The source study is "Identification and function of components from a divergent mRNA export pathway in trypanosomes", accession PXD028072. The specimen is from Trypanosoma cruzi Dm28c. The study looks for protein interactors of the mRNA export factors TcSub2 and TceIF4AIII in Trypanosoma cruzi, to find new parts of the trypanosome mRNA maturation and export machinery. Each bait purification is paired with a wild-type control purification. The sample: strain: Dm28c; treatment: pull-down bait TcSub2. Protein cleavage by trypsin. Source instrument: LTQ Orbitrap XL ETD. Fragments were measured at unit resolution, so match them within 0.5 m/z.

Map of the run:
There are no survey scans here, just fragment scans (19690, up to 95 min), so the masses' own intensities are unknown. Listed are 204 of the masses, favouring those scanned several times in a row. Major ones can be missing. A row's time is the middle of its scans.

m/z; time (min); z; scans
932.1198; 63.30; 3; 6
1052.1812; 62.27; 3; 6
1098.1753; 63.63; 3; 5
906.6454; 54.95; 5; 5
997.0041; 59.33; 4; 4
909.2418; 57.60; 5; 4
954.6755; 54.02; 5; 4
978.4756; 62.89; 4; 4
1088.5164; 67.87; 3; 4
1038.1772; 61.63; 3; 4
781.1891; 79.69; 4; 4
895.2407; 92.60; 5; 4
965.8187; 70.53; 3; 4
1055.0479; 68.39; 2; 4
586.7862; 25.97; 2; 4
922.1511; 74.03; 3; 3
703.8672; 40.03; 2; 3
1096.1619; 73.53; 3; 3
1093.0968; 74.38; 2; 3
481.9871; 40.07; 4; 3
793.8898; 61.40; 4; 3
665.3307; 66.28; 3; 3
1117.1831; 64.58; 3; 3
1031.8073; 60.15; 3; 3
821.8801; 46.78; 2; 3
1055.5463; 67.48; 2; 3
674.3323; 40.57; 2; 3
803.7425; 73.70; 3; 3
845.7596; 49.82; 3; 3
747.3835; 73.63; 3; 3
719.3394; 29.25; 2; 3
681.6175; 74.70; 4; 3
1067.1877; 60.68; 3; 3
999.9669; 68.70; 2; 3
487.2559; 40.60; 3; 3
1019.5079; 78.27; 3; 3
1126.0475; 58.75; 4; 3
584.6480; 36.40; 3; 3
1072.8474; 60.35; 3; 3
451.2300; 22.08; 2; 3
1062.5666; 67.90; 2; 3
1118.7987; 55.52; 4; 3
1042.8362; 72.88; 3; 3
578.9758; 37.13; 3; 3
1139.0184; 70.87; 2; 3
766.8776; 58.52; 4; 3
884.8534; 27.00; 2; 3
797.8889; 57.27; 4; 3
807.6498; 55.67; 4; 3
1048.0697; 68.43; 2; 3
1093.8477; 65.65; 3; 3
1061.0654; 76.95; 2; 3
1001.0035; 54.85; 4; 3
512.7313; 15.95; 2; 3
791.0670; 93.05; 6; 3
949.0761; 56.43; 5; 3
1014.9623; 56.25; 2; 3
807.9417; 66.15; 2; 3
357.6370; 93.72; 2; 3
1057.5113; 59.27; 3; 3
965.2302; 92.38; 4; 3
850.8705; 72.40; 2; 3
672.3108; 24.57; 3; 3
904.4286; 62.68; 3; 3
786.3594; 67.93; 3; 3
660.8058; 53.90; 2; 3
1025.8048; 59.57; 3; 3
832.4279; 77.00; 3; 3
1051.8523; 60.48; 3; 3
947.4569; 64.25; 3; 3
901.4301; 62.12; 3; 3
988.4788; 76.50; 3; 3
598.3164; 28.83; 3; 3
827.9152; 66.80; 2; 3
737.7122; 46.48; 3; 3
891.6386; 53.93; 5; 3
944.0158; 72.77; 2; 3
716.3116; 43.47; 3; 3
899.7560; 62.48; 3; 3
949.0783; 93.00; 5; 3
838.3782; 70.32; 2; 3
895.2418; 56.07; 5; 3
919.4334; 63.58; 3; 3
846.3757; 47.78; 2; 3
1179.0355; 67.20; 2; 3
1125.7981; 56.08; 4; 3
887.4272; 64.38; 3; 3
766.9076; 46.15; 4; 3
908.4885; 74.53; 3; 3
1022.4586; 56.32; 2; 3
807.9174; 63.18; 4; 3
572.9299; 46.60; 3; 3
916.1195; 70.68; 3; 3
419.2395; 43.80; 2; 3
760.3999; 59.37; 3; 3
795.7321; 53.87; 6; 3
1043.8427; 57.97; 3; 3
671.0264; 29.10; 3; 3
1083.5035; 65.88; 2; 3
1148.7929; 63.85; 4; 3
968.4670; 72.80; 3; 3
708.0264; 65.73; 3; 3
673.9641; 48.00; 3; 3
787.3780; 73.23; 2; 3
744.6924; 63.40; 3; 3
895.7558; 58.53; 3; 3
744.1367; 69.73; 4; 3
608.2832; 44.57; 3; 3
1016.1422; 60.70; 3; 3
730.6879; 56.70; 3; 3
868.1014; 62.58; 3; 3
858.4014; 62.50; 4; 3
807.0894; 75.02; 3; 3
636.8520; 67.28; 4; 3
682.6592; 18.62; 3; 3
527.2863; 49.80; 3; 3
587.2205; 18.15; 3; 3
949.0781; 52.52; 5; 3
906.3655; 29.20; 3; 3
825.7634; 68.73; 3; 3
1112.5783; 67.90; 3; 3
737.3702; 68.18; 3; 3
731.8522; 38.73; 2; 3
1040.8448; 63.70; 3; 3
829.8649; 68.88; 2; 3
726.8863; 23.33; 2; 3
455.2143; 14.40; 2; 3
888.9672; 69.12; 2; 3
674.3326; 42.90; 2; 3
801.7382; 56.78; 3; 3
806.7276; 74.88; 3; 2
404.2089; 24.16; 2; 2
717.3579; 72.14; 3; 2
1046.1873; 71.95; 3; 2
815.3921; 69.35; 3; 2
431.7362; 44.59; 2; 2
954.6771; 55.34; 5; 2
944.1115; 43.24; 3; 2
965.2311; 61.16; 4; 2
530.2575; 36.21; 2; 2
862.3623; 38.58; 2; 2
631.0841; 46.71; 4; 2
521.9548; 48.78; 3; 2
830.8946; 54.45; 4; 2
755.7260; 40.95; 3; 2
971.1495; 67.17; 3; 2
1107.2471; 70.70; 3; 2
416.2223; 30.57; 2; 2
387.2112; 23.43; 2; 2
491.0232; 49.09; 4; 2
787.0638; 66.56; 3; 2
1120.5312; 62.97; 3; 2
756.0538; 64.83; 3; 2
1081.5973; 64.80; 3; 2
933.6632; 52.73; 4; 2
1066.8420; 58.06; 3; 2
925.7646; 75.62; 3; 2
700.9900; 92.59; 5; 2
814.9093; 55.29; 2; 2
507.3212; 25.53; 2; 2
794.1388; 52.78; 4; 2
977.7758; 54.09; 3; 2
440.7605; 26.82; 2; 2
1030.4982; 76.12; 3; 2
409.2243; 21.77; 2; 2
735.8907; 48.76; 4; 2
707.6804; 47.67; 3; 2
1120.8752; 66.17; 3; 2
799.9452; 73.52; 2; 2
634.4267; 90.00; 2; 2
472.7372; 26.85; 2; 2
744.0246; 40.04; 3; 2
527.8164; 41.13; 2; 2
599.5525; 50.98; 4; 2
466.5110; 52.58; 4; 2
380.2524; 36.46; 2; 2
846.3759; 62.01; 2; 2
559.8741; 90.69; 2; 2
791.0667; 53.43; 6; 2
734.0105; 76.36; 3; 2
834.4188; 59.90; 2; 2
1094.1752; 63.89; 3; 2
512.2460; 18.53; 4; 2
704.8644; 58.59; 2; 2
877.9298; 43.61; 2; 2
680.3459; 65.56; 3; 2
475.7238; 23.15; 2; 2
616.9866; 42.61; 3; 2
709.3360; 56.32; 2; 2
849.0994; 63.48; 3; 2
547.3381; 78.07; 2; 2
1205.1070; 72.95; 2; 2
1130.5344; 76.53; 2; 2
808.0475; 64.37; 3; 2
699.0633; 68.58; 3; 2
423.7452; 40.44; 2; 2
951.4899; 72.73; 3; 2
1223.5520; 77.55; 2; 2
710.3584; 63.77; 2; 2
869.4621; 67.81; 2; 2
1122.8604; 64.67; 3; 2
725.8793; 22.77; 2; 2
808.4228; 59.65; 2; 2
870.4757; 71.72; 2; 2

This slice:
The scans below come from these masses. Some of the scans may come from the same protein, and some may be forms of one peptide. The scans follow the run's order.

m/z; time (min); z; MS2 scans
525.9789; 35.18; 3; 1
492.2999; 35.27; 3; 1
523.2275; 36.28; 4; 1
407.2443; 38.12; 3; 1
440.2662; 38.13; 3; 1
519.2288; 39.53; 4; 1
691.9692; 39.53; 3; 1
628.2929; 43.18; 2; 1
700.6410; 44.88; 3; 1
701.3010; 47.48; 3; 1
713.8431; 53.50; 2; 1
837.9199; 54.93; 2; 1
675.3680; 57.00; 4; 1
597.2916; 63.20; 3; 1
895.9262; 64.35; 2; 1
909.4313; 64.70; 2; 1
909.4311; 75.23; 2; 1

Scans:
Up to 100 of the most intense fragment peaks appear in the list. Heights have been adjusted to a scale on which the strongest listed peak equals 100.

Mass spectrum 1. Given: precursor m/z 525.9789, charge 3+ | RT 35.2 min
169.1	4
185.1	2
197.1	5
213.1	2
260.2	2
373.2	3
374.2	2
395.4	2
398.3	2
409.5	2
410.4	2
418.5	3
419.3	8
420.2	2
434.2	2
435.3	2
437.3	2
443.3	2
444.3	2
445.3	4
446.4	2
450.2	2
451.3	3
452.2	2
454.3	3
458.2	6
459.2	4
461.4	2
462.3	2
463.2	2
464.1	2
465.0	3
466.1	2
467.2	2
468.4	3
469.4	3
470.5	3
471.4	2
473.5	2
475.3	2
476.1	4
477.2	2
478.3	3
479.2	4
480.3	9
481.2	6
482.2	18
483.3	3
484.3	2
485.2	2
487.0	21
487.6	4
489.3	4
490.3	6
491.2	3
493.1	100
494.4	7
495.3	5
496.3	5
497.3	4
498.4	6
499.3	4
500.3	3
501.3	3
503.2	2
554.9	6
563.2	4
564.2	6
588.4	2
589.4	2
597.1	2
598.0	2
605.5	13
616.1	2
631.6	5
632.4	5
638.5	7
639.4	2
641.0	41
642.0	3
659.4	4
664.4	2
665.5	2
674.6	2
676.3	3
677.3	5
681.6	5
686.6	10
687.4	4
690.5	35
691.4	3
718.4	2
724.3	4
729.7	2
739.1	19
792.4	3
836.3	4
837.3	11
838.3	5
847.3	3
Assignments: 588.4 [y5] | 659.4 [y6] | 605.5 [y12++] | 641.0 [y13++] | 690.5 [y14++] | 739.1 [y15++] | 493.1 [y15+++] | 197.1 [b2]
Assignment: VPVATVAAAHAALKEK
Match confidence: very high

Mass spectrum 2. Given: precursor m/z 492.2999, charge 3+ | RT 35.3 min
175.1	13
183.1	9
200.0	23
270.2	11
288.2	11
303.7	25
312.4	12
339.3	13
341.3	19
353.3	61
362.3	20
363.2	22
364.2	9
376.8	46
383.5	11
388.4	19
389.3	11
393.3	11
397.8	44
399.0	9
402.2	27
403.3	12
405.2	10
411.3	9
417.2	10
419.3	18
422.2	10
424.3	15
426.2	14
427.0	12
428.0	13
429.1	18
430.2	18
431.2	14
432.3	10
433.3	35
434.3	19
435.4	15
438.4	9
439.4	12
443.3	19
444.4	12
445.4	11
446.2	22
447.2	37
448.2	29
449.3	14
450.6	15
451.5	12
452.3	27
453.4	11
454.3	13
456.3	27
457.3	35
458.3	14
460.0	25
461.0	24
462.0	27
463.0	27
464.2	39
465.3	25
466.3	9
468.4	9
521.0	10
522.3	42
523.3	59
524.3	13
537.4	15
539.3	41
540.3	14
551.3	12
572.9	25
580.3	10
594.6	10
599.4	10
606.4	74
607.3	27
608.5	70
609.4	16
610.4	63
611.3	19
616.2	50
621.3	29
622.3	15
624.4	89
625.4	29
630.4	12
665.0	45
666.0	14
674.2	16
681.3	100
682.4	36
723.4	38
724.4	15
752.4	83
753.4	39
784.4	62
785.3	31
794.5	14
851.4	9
Assignments: 402.2 [y4] | 539.3 [y5] | 610.4 [y6] | 681.3 [y7] | 341.3 [y7++] | 752.4 [y8] | 376.8 [y8++] | 851.4 [y9] | 452.3 [b4] | 523.3 [b5] | 624.4 [b6] | 723.4 [b7] | 362.3 [b7++] | 794.5 [b8] | 397.8 [b8++] | 433.3 [b9++] | 537.4 [b11++] | 572.9 [b12++] | 608.5 [b13++] | 665.0 [b14++] | 606.4 [b6-H2O] | 353.3 [b3 or b7-H2O++] | 524.3 [b5 iso1] | 540.3 [y5 iso1] | 611.3 [y6 iso1] | 625.4 [b6 iso1] | 682.4 [y7 iso1] | 724.4 [b7 iso1] | 753.4 [y8 iso1]
Assignment: RVPVATVAAAHAALK
Match confidence: very high

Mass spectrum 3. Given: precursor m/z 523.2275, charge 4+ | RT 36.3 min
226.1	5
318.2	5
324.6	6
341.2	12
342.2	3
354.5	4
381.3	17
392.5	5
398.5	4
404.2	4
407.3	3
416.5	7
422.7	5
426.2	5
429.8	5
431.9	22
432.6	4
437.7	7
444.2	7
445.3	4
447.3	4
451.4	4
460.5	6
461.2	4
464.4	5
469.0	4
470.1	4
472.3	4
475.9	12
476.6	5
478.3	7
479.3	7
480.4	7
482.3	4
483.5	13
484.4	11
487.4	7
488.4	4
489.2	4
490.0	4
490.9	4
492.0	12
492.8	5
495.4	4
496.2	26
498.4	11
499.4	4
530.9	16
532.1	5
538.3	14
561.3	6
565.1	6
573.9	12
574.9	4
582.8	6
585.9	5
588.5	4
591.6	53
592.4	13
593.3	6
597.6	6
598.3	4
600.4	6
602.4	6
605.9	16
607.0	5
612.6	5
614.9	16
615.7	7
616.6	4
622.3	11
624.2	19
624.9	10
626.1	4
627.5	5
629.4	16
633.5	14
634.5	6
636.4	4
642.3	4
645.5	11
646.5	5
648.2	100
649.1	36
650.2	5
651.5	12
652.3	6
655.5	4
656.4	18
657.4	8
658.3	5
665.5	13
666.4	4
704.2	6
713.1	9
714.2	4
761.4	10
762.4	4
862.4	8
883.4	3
Assignments: 444.2 [y3] | 648.2 [y5] | 761.4 [y6] | 381.3 [y6++] | 862.4 [y7] | 431.9 [y7++] | 530.9 [y9++] | 645.5 [y12++] | 629.4 [y17+++] | 318.2 [b3] | 478.3 [b4] | 614.9 [b12++] | 665.5 [b13++] | 605.9 [b12-H2O++] | 656.4 [b13-H2O++] | 591.6 [y16+++ or y4] | 649.1 [y5 iso1] | 762.4 [y6 iso1]
Assignment: M(+15.99)GIC(+57.02)GEHGGDPTTIGFC(+57.02)HK
Match confidence: very high

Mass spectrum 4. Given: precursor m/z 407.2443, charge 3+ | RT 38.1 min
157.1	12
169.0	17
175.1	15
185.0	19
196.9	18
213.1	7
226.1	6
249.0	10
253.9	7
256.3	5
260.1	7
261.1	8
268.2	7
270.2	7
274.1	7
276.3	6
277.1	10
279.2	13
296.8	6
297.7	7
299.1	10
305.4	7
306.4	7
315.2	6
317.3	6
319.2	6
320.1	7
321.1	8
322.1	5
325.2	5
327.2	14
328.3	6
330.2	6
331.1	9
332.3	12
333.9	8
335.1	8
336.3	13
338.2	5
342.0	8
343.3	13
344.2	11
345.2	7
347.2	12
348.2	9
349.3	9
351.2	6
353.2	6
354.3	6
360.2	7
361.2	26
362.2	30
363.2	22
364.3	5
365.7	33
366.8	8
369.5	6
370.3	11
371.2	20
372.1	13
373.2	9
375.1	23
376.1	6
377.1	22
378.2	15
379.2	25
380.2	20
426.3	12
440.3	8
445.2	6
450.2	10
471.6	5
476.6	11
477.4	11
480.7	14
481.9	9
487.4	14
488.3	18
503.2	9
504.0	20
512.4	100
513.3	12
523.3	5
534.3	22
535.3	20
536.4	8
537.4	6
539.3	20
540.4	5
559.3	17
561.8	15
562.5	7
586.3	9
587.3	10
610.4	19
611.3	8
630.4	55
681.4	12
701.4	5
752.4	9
Relative to scan 2, the neutral mass is about 255.17 Da lighter. Shared peaks include scan 2's y8. Moved by the same mass, divided by the ion's charge: scan 2's b5 to 268.2 (b3 here), b12++ to 445.2 (b10++ here), b13++ to 480.7 (b11++ here).
Assignments: 260.1 [y2] | 331.1 [y3] | 752.4 [y8] | 426.3 [y9++] | 512.4 [y11++] | 561.8 [y12++] | 268.2 [b3] | 445.2 [b10++] | 480.7 [b11++] | 351.2 [b4-H2O] | 539.3 [y5 or b6] | 610.4 [y6 or b7] | 681.4 [y7 or b8]
Assignment: PVATVAAAHAALK
Match confidence: very high

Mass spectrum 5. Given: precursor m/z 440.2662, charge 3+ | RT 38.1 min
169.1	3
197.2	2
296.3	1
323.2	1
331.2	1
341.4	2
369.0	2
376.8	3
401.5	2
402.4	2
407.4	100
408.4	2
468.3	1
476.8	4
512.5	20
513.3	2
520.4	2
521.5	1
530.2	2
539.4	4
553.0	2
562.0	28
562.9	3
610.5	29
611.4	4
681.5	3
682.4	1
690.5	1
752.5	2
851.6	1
Relative to scan 4, the neutral mass is about 99.07 Da heavier. Shared peaks include scan 4's y8, y11++ and y12++.
Assignments: 539.4 [y5] | 681.5 [y7] | 752.5 [y8] | 376.8 [y8++] | 851.6 [y9] | 476.8 [y10++] | 512.5 [y11++] | 562.0 [y12++] | 407.4 [y13+++] | 197.2 [b2] | 296.3 [b3] | 553.0 [y12-H2O++] | 610.5 [y6 or y13++] | 682.4 [y7 iso1]
Assignment: VPVATVAAAHAALK
Match confidence: very high

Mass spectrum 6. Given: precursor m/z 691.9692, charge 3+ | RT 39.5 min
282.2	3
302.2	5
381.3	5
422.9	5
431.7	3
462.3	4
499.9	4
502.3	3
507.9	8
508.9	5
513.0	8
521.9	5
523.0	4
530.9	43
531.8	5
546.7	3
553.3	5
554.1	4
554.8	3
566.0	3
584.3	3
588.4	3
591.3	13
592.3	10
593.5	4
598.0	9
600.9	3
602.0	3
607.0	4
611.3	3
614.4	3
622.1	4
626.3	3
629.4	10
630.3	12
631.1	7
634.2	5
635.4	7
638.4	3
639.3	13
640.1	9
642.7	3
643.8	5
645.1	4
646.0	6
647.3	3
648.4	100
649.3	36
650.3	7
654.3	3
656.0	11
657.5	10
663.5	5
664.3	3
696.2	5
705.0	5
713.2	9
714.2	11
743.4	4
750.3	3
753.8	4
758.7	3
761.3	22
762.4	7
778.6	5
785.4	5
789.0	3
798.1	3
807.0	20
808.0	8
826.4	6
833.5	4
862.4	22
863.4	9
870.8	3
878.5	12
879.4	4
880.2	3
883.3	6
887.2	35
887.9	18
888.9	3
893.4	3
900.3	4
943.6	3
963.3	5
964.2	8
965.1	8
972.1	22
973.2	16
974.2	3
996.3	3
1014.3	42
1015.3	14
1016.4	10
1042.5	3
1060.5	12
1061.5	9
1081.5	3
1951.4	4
Against scan 3, this peptide measures about 16.00 Da lighter. Recurring here: scan 3's y6, y6++, y7, y7++, y9++ and y17+++. Shifted by that mass, divided by the ion's charge: that scan's b3 to 302.2, b4 to 462.3, b12++ to 607.0, b13++ to 657.5.
Assignments: 591.3 [y4] | 761.3 [y6] | 381.3 [y6++] | 862.4 [y7] | 431.7 [y7++] | 1060.5 [y9] | 530.9 [y9++] | 588.4 [y10++] | 778.6 [y14++] | 887.2 [y16++] | 943.6 [y17++] | 629.4 [y17+++] | 972.1 [y18++] | 302.2 [b3] | 462.3 [b4] | 785.4 [b7] | 1014.3 [b10] | 507.9 [b10++] | 607.0 [b12++] | 657.5 [b13++] | 743.4 [y6-H2O] | 996.3 [b10-H2O] | 598.0 [b12-H2O++] | 630.3 [b6-H2O or y5-H2O] | 714.2 [y13++ or b14++] | 807.0 [y15++ or b16-H2O++] | 762.4 [y6 iso1] | 863.4 [y7 iso1] | 1015.3 [b10 iso1] | 1061.5 [y9 iso1]
Assignment: MGIC(+57.02)GEHGGDPTTIGFC(+57.02)HK
Match confidence: very high

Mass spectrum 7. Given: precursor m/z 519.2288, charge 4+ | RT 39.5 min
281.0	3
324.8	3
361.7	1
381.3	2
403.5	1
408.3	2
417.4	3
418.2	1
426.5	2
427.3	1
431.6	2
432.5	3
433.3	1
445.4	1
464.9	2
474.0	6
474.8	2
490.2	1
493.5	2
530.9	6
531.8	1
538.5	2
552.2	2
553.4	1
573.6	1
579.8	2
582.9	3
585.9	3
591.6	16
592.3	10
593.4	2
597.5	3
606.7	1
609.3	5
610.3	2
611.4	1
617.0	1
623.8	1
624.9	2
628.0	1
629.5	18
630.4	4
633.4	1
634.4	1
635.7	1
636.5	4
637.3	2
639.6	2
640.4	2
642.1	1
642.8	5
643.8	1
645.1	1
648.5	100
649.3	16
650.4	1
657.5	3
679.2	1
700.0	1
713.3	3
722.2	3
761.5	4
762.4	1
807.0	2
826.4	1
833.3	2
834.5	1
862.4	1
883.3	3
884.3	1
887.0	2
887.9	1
Same neutral mass as scan 6, in a different charge state and at about the same time. The peaks in common include that scan's b13++, y4, y6, y9++ and y17+++.
Assignments: 591.6 [y4] | 761.5 [y6] | 530.9 [y9++] | 629.5 [y17+++] | 657.5 [b13++] | 648.5 [y5 or b6] | 762.4 [y6 iso1]
Assignment: MGIC(+57.02)GEHGGDPTTIGFC(+57.02)HK
Match confidence: very high

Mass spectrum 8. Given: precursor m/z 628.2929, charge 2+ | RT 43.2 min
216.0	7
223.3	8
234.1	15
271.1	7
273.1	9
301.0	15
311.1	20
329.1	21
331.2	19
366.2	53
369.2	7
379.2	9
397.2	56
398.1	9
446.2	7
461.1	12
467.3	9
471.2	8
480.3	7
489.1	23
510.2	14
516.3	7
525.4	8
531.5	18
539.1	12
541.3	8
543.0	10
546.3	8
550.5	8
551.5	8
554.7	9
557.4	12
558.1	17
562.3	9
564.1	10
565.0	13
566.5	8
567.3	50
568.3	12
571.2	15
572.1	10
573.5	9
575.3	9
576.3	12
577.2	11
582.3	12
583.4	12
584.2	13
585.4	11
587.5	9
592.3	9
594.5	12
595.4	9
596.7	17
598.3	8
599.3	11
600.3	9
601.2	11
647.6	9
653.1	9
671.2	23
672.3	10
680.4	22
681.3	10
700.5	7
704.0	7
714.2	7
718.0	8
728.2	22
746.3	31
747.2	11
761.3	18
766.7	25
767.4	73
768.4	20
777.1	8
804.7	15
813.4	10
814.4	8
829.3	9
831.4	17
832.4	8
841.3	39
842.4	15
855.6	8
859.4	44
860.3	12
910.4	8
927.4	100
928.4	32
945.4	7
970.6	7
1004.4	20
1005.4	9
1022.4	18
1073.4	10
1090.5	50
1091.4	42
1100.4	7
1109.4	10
Assignments: 234.1 [y2] | 397.2 [y3] | 510.2 [y4] | 567.3 [y5] | 680.4 [y6] | 767.4 [y7] | 927.4 [y8] | 1090.5 [y9] | 329.1 [b2] | 489.1 [b3] | 746.3 [b6] | 859.4 [b7] | 1022.4 [b8] | 1109.4 [b9] | 216.0 [y2-H2O] | 910.4 [y8-NH3] | 311.1 [b2-H2O] | 471.2 [b3-H2O] | 558.1 [b4-H2O] | 671.2 [b5-H2O] | 841.3 [b7-H2O] | 1004.4 [b8-H2O] | 301.0 [a2] | 461.1 [a3] | 398.1 [y3 iso1] | 568.3 [y5 iso1] | 672.3 [b5-H2O iso1] | 681.3 [y6 iso1] | 747.2 [b6 iso1] | 768.4 [y7 iso1] | 842.4 [b7-H2O iso1] | 860.3 [b7 iso1] | 928.4 [y8 iso1] | 1005.4 [b8-H2O iso1] | 1091.4 [y9 iso1]
Assignment: (+27.99)-HYC(+57.02)SLGIYSK
Match confidence: high

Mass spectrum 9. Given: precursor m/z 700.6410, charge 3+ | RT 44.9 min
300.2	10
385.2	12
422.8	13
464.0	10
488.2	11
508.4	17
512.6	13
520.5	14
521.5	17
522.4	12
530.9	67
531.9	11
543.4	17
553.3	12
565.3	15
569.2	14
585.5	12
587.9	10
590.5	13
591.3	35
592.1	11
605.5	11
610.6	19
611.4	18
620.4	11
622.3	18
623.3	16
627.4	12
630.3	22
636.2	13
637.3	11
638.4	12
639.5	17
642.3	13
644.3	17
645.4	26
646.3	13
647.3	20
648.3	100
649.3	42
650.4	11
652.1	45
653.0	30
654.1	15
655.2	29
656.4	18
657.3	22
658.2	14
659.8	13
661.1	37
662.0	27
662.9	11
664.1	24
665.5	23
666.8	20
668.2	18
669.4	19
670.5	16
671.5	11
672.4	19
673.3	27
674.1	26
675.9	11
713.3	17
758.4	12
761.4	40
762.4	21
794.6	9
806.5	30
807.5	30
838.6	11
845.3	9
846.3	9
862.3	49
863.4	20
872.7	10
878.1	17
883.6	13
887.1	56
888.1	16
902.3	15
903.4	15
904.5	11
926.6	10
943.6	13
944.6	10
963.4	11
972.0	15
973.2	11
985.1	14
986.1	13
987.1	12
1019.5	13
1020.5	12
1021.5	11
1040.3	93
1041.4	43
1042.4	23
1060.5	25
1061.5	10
Relative to scan 7, the neutral mass is about 26.02 Da heavier. The peaks in common include that scan's y4, y6 and y9++.
Assignments: 591.3 [y4] | 648.3 [y5] | 761.4 [y6] | 862.3 [y7] | 963.4 [y8] | 1060.5 [y9] | 530.9 [y9++] | 645.4 [y12++] | 887.1 [y16++] | 943.6 [y17++] | 972.0 [y18++] | 488.2 [b4] | 1040.3 [b10] | 569.2 [b11++] | 652.1 [b18+++] | 845.3 [y7-NH3] | 592.1 [y4 iso1] | 649.3 [y5 iso1] | 762.4 [y6 iso1] | 863.4 [y7 iso1] | 1041.4 [b10 iso1] | 1061.5 [y9 iso1]
Assignment: (+26.02)-MGIC(+57.02)GEHGGDPTTIGFC(+57.02)HK
Match confidence: high

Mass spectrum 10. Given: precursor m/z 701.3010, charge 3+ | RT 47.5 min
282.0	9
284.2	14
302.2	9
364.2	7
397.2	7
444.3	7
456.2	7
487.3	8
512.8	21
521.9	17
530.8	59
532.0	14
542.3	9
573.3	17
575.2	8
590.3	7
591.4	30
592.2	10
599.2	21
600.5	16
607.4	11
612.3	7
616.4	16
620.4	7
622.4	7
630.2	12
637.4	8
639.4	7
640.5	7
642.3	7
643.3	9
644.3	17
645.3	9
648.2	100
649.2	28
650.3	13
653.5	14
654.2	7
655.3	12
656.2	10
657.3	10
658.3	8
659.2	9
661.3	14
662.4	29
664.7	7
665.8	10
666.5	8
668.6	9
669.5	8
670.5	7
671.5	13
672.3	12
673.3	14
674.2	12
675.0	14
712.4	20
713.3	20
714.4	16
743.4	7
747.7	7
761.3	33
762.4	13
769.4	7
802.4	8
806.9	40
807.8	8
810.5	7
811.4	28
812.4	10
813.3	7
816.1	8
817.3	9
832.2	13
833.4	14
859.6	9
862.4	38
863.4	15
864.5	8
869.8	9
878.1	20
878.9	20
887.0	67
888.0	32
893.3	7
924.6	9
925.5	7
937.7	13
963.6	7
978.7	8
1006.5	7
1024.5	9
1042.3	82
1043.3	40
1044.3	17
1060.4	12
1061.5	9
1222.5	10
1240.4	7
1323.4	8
Compared with scan 7, this peptide measures about 28.00 Da heavier. Recurring here: scan 7's y6 and y9++. Moved by the same mass, divided by the ion's charge: that scan's b13++ to 671.5.
Assignments: 284.2 [y2] | 648.2 [y5] | 761.3 [y6] | 862.4 [y7] | 1060.4 [y9] | 530.8 [y9++] | 806.9 [y15++] | 887.0 [y16++] | 813.3 [b7] | 1042.3 [b10] | 1240.4 [b12] | 671.5 [b13++] | 630.2 [y5-H2O] | 743.4 [y6-H2O] | 769.4 [y14-H2O++] | 512.8 [b10-H2O++] | 1323.4 [b13-H2O] | 662.4 [b13-H2O++] | 302.2 [a3] | 521.9 [b10++ or y9-H2O++] | 649.2 [y5 iso1] | 762.4 [y6 iso1] | 863.4 [y7 iso1] | 1043.3 [b10 iso1] | 1061.5 [y9 iso1]
Assignment: (+27.99)-MGIC(+57.02)GEHGGDPTTIGFC(+57.02)HK
Match confidence: high

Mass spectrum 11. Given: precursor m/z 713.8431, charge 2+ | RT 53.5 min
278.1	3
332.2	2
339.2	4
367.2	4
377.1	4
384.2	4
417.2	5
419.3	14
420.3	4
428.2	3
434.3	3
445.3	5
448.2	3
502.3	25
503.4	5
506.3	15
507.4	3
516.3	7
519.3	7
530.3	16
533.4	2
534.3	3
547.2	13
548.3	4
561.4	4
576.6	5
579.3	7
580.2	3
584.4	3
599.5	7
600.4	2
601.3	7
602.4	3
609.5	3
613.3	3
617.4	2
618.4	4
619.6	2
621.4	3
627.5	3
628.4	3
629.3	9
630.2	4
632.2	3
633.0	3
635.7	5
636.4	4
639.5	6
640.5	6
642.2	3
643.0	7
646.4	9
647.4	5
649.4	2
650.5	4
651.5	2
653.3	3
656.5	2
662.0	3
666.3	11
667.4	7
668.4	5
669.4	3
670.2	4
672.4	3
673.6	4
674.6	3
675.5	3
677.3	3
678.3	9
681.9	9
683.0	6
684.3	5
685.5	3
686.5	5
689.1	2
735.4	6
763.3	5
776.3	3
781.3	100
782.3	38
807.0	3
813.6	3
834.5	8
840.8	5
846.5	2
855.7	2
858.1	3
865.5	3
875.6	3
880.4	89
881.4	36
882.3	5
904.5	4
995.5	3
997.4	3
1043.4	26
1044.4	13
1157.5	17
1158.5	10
Assignments: 419.3 [y3] | 506.3 [y4] | 666.3 [y5] | 781.3 [y6] | 880.4 [y7] | 1043.4 [y8] | 1157.5 [y9] | 384.2 [b4] | 547.2 [b5] | 646.4 [b6] | 367.2 [b4-NH3] | 530.3 [b5-NH3] | 628.4 [b6-H2O] | 629.3 [b6-NH3] | 519.3 [a5] | 420.3 [y3 iso1] | 507.4 [y4 iso1] | 548.3 [b5 iso1] | 630.2 [b6-NH3 iso1] | 782.3 [y6 iso1] | 881.4 [y7 iso1] | 1044.4 [y8 iso1] | 1158.5 [y9 iso1]
Assignment: VGLNYVS(+27.99)C(+57.02)SPFR
Match confidence: high

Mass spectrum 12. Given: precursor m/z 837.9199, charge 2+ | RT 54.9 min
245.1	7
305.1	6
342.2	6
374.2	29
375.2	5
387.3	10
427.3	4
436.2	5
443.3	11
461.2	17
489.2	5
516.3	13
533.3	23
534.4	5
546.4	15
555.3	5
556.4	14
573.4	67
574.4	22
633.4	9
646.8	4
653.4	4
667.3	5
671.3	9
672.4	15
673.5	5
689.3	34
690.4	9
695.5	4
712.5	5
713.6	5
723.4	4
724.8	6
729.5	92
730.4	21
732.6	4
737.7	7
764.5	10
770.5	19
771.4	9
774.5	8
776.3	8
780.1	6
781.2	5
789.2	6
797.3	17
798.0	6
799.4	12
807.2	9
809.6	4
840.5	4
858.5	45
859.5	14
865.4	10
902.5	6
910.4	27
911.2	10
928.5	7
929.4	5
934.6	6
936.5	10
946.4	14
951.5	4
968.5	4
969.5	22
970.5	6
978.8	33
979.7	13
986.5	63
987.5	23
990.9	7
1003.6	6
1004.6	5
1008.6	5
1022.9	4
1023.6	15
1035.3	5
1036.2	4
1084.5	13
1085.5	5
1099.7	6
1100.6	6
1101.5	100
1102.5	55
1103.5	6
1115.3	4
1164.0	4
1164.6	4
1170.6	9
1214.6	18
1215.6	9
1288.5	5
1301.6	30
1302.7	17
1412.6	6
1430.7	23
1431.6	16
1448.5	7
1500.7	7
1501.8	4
Assignments: 387.3 [y3] | 516.3 [y4] | 573.4 [y5] | 672.4 [y6] | 729.5 [y7] | 858.5 [y8] | 986.5 [y9] | 1101.5 [y10] | 1214.6 [y11] | 1301.6 [y12] | 1430.7 [y13] | 245.1 [b2] | 374.2 [b3] | 461.2 [b4] | 689.3 [b6] | 946.4 [b8] | 1003.6 [b9] | 1288.5 [b12] | 1500.7 [b14] | 555.3 [y5-H2O] | 712.5 [y7-NH3] | 840.5 [y8-H2O] | 968.5 [y9-H2O] | 969.5 [y9-NH3] | 1412.6 [y13-H2O] | 443.3 [b4-H2O] | 671.3 [b6-H2O] | 799.4 [b7-H2O] | 928.5 [b8-H2O] | 546.4 [a5] | 556.4 [y5-NH3 or b5-H2O] | 1084.5 [b10-H2O or y10-NH3] | 375.2 [b3 iso1] | 673.5 [y6 iso1] | 690.4 [b6 iso1] | 730.4 [y7 iso1] | 859.5 [y8 iso1] | 970.5 [y9-NH3 iso1] | 987.5 [y9 iso1] | 1215.6 [y11 iso1] | 1302.7 [y12 iso1] | 1431.6 [y13 iso1] | 1501.8 [b14 iso1]
Assignment: PFESIDQEGVGELVR
Match confidence: very high

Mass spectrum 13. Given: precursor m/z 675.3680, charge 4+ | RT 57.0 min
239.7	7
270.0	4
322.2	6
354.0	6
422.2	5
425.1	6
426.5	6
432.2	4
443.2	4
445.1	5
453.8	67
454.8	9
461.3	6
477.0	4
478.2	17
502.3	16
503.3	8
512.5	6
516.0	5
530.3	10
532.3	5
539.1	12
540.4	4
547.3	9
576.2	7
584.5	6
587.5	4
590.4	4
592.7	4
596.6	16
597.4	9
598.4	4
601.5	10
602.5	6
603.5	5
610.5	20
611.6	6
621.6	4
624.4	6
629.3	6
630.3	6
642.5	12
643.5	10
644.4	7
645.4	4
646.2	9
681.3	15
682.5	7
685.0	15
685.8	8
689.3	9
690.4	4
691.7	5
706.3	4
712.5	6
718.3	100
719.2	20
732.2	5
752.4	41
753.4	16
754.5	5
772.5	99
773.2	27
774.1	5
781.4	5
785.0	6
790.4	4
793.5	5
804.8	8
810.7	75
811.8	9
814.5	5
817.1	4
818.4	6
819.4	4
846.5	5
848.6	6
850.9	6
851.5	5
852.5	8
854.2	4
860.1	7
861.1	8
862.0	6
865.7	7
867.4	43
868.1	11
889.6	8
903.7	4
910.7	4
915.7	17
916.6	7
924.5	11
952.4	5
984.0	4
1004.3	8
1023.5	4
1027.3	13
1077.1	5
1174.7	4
Relative to scan 2, this peptide measures about 1223.57 Da heavier. Recurring here: that scan's y5, y7 and y8.
Assignments: 539.1 [y5] | 681.3 [y7] | 752.4 [y8] | 1023.5 [y11] | 860.1 [y17++] | 1027.3 [y20++] | 685.0 [y20+++] | 718.3 [y21+++] | 772.5 [y22+++] | 810.7 [y23+++] | 867.4 [y25+++] | 547.3 [b5] | 646.2 [b6] | 924.5 [b17++] | 601.5 [y13-H2O++] | 915.7 [b17-H2O++] | 610.5 [y13++ or y6] | 682.5 [y7 iso1] | 753.4 [y8 iso1]
Assignment: VGLNYVSC(+57.02)SPFRVPVATVAAAHAALK
Match confidence: very high

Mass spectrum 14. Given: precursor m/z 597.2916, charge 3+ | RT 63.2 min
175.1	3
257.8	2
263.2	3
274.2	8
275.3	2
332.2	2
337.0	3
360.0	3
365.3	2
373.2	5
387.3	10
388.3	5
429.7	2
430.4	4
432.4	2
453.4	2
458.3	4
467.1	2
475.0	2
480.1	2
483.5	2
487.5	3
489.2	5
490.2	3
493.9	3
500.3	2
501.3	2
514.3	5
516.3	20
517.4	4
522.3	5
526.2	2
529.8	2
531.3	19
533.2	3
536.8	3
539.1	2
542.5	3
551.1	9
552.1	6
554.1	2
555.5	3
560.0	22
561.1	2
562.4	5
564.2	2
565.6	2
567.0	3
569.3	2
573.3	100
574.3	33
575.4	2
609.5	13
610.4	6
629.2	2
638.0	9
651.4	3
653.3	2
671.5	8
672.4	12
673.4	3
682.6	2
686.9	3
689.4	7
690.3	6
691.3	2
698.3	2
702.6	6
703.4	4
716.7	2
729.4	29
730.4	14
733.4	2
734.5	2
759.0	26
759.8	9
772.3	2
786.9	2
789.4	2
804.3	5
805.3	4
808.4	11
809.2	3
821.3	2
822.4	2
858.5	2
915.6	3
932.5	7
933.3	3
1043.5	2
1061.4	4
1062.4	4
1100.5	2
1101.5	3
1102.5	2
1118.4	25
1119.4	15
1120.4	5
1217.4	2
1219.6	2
Compared with scan 12, this peptide measures about 115.03 Da heavier. Shared peaks include scan 12's y3, y4, y5, y6 and y7. Moved by the same mass: that scan's b3 to 489.2 (b4 here), b6 to 804.3 (b7 here), b8 to 1061.4 (b9 here), b9 to 1118.4 (b10 here).
Assignments: 175.1 [y1] | 274.2 [y2] | 387.3 [y3] | 516.3 [y4] | 573.3 [y5] | 672.4 [y6] | 729.4 [y7] | 493.9 [y9++] | 651.4 [y12++] | 789.4 [y14++] | 489.2 [b4] | 689.4 [b6] | 804.3 [b7] | 932.5 [b8] | 1061.4 [b9] | 531.3 [b9++] | 1118.4 [b10] | 560.0 [b10++] | 609.5 [b11++] | 638.0 [b12++] | 759.0 [b14++] | 808.4 [b15++] | 551.1 [y10++ or b10-H2O++] | 517.4 [y4 iso1] | 574.3 [y5 iso1] | 673.4 [y6 iso1] | 730.4 [y7 iso1] | 805.3 [b7 iso1] | 933.3 [b8 iso1] | 1119.4 [b10 iso1]
Assignment: DPFESIDQEGVGELVR
Match confidence: very high

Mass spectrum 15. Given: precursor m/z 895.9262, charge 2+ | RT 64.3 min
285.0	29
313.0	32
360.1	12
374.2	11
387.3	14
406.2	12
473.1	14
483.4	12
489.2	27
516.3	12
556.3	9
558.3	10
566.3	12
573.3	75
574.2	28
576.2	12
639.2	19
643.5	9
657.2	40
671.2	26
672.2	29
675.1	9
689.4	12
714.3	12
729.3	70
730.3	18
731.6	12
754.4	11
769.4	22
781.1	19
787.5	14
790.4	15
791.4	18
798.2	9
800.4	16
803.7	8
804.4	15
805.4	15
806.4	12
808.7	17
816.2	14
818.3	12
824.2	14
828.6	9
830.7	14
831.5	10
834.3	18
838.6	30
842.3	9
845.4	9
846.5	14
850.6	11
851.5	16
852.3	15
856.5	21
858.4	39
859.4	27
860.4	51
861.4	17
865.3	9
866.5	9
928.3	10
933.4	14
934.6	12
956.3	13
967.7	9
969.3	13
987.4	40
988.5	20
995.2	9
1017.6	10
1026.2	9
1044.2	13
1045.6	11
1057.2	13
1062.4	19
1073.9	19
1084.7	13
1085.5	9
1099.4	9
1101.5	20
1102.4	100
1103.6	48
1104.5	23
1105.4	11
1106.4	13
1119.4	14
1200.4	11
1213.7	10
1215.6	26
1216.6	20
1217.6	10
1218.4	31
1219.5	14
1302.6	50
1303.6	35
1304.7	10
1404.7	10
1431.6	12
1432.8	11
Against scan 14, this peptide measures about 0.98 Da heavier. Shared peaks include scan 14's b4, b6, b7, y3, y4, y5, y6 and y7.
Assignments: 387.3 [y3] | 516.3 [y4] | 573.3 [y5] | 672.2 [y6] | 729.3 [y7] | 858.4 [y8] | 987.4 [y9] | 1102.4 [y10] | 1215.6 [y11] | 1302.6 [y12] | 1431.6 [y13] | 838.6 [y15++] | 360.1 [b3] | 489.2 [b4] | 576.2 [b5] | 689.4 [b6] | 804.4 [b7] | 933.4 [b8] | 1062.4 [b9] | 1119.4 [b10] | 1218.4 [b11] | 671.2 [b6-H2O] | 1200.4 [b11-H2O] | 574.2 [y5 iso1] | 730.3 [y7 iso1] | 859.4 [y8 iso1] | 988.5 [y9 iso1] | 1103.6 [y10 iso1] | 1216.6 [y11 iso1] | 1219.5 [b11 iso1] | 1303.6 [y12 iso1] | 1432.8 [y13 iso1]
Assignment: DPFESIDQ(+0.98)EGVGELVR
Match confidence: very high

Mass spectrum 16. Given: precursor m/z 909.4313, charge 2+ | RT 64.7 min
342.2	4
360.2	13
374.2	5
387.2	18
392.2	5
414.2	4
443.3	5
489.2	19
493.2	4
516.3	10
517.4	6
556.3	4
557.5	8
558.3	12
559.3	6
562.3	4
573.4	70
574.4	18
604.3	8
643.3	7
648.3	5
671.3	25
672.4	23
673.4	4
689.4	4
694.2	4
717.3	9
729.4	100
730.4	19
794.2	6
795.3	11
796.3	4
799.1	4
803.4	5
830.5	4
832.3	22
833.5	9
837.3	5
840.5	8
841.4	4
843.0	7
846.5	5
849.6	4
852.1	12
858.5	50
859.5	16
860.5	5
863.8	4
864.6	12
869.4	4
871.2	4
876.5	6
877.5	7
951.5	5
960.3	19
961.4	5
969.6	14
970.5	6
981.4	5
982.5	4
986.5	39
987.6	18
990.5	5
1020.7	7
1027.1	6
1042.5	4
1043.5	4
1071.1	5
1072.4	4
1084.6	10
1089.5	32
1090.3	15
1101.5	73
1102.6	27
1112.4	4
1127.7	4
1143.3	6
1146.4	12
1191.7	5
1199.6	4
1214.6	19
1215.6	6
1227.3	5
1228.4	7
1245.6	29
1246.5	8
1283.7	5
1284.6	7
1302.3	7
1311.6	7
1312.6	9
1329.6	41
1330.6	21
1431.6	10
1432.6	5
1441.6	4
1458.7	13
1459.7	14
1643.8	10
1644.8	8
Compared with scan 14, the neutral mass is about 28.00 Da heavier. Recurring here: that scan's b4, y3, y4, y5, y6 and y7. Moved by the same mass: that scan's b6 to 717.3, b7 to 832.3, b8 to 960.3, b9 to 1089.5, b10 to 1146.4.
Assignments: 387.2 [y3] | 516.3 [y4] | 573.4 [y5] | 672.4 [y6] | 729.4 [y7] | 858.5 [y8] | 986.5 [y9] | 1101.5 [y10] | 1214.6 [y11] | 1329.6 [y12] | 1458.7 [y13] | 803.4 [y14++] | 852.1 [y15++] | 360.2 [b3] | 489.2 [b4] | 604.3 [b5] | 717.3 [b6] | 832.3 [b7] | 960.3 [b8] | 1089.5 [b9] | 1146.4 [b10] | 1245.6 [b11] | 1431.6 [b13] | 1643.8 [b15] | 556.3 [y5-NH3] | 840.5 [y8-H2O] | 969.6 [y9-NH3] | 1084.6 [y10-NH3] | 1311.6 [y12-H2O] | 1312.6 [y12-NH3] | 1441.6 [y13-NH3] | 342.2 [b3-H2O] | 1228.4 [b11-NH3] | 1284.6 [b12-H2O] | 689.4 [a6] | 574.4 [y5 iso1] | 673.4 [y6 iso1] | 730.4 [y7 iso1] | 833.5 [b7 iso1] | 859.5 [y8 iso1] | 961.4 [b8 iso1] | 970.5 [y9-NH3 iso1] | 987.6 [y9 iso1] | 1090.3 [b9 iso1] | 1102.6 [y10 iso1] | 1215.6 [y11 iso1] | 1246.5 [b11 iso1] | 1330.6 [y12 iso1] | 1432.6 [b13 iso1] | 1459.7 [y13 iso1] | 1644.8 [b15 iso1]
Assignment: DPFES(+27.99)IDQEGVGELVR
Match confidence: high

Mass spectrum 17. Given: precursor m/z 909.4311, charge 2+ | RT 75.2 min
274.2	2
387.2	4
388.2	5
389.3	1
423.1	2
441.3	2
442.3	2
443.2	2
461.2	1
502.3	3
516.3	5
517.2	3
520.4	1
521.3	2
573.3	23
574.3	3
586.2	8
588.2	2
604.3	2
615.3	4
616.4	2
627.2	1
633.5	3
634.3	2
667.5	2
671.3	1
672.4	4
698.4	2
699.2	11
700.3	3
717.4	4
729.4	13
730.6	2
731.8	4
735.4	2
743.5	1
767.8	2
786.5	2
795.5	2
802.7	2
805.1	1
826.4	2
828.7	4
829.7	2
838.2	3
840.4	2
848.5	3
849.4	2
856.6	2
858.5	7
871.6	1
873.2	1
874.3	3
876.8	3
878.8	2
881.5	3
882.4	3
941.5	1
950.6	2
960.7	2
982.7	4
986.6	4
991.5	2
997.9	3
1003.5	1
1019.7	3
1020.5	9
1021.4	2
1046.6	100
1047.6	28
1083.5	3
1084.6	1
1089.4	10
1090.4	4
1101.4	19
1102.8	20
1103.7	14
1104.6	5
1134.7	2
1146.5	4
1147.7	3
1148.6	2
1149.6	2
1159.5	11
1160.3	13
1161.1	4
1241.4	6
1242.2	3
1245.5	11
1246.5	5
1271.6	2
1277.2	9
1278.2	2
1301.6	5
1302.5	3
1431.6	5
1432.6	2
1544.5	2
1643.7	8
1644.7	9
Same precursor as scan 16, but 11 min later. A modification may sit on another residue here, which would move the fragments between the two sites. The peaks in common include scan 16's y3, y4, y5, y6, y7, y8, y9 and y10.
Assignments: 387.2 [y3] | 516.3 [y4] | 573.3 [y5] | 672.4 [y6] | 729.4 [y7] | 858.5 [y8] | 986.6 [y9] | 1101.4 [y10] | 1301.6 [y12] | 388.2 [b3] | 717.4 [b6] | 1089.4 [b9] | 1146.5 [b10] | 1245.5 [b11] | 1302.5 [b12] | 1431.6 [b13] | 1643.7 [b15] | 840.4 [y8-H2O] | 1083.5 [y10-H2O] | 586.2 [b5-H2O] | 699.2 [b6-H2O] | 389.3 [b3 iso1] | 574.3 [y5 iso1] | 700.3 [b6-H2O iso1] | 1084.6 [y10-H2O iso1] | 1090.4 [b9 iso1] | 1147.7 [b10 iso1] | 1246.5 [b11 iso1] | 1432.6 [b13 iso1] | 1644.7 [b15 iso1]
Assignment: (+27.99)-DPFESIDQEGVGELVR
Match confidence: high

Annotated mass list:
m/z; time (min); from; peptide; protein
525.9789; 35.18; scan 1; VPVATVAAAHAALKEK; ppdk2
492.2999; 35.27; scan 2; RVPVATVAAAHAALK; ppdk2
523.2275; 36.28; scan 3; M(+15.99)GIC(+57.02)GEHGGDPTTIGFC(+57.02)HK; ppdk2
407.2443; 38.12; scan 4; PVATVAAAHAALK; ppdk2
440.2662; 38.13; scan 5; VPVATVAAAHAALK; ppdk2
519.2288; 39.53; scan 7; MGIC(+57.02)GEHGGDPTTIGFC(+57.02)HK; ppdk2
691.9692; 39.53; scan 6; MGIC(+57.02)GEHGGDPTTIGFC(+57.02)HK; ppdk2
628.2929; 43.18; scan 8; (+27.99)-HYC(+57.02)SLGIYSK; ppdk2
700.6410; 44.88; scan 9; (+26.02)-MGIC(+57.02)GEHGGDPTTIGFC(+57.02)HK; ppdk2
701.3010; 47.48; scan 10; (+27.99)-MGIC(+57.02)GEHGGDPTTIGFC(+57.02)HK; ppdk2
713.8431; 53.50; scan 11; VGLNYVS(+27.99)C(+57.02)SPFR; ppdk2
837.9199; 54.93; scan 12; PFESIDQEGVGELVR; ppdk2
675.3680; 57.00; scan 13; VGLNYVSC(+57.02)SPFRVPVATVAAAHAALK; ppdk2
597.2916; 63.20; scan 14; DPFESIDQEGVGELVR; ppdk2
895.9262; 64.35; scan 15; DPFESIDQ(+0.98)EGVGELVR; ppdk2
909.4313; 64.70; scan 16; DPFES(+27.99)IDQEGVGELVR; ppdk2
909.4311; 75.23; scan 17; (+27.99)-DPFESIDQEGVGELVR; ppdk2

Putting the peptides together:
- Scans 1, 2, 3, 4, 5, 6, 7, 8, 9, 10, 11, 12, 13, 14, 15, 16 and 17: 10 peptides of Pyruvate, phosphate dikinase (ppdk2, Q9GN79). These scans cover residues 813-838 and 853-899 of its 913 residues.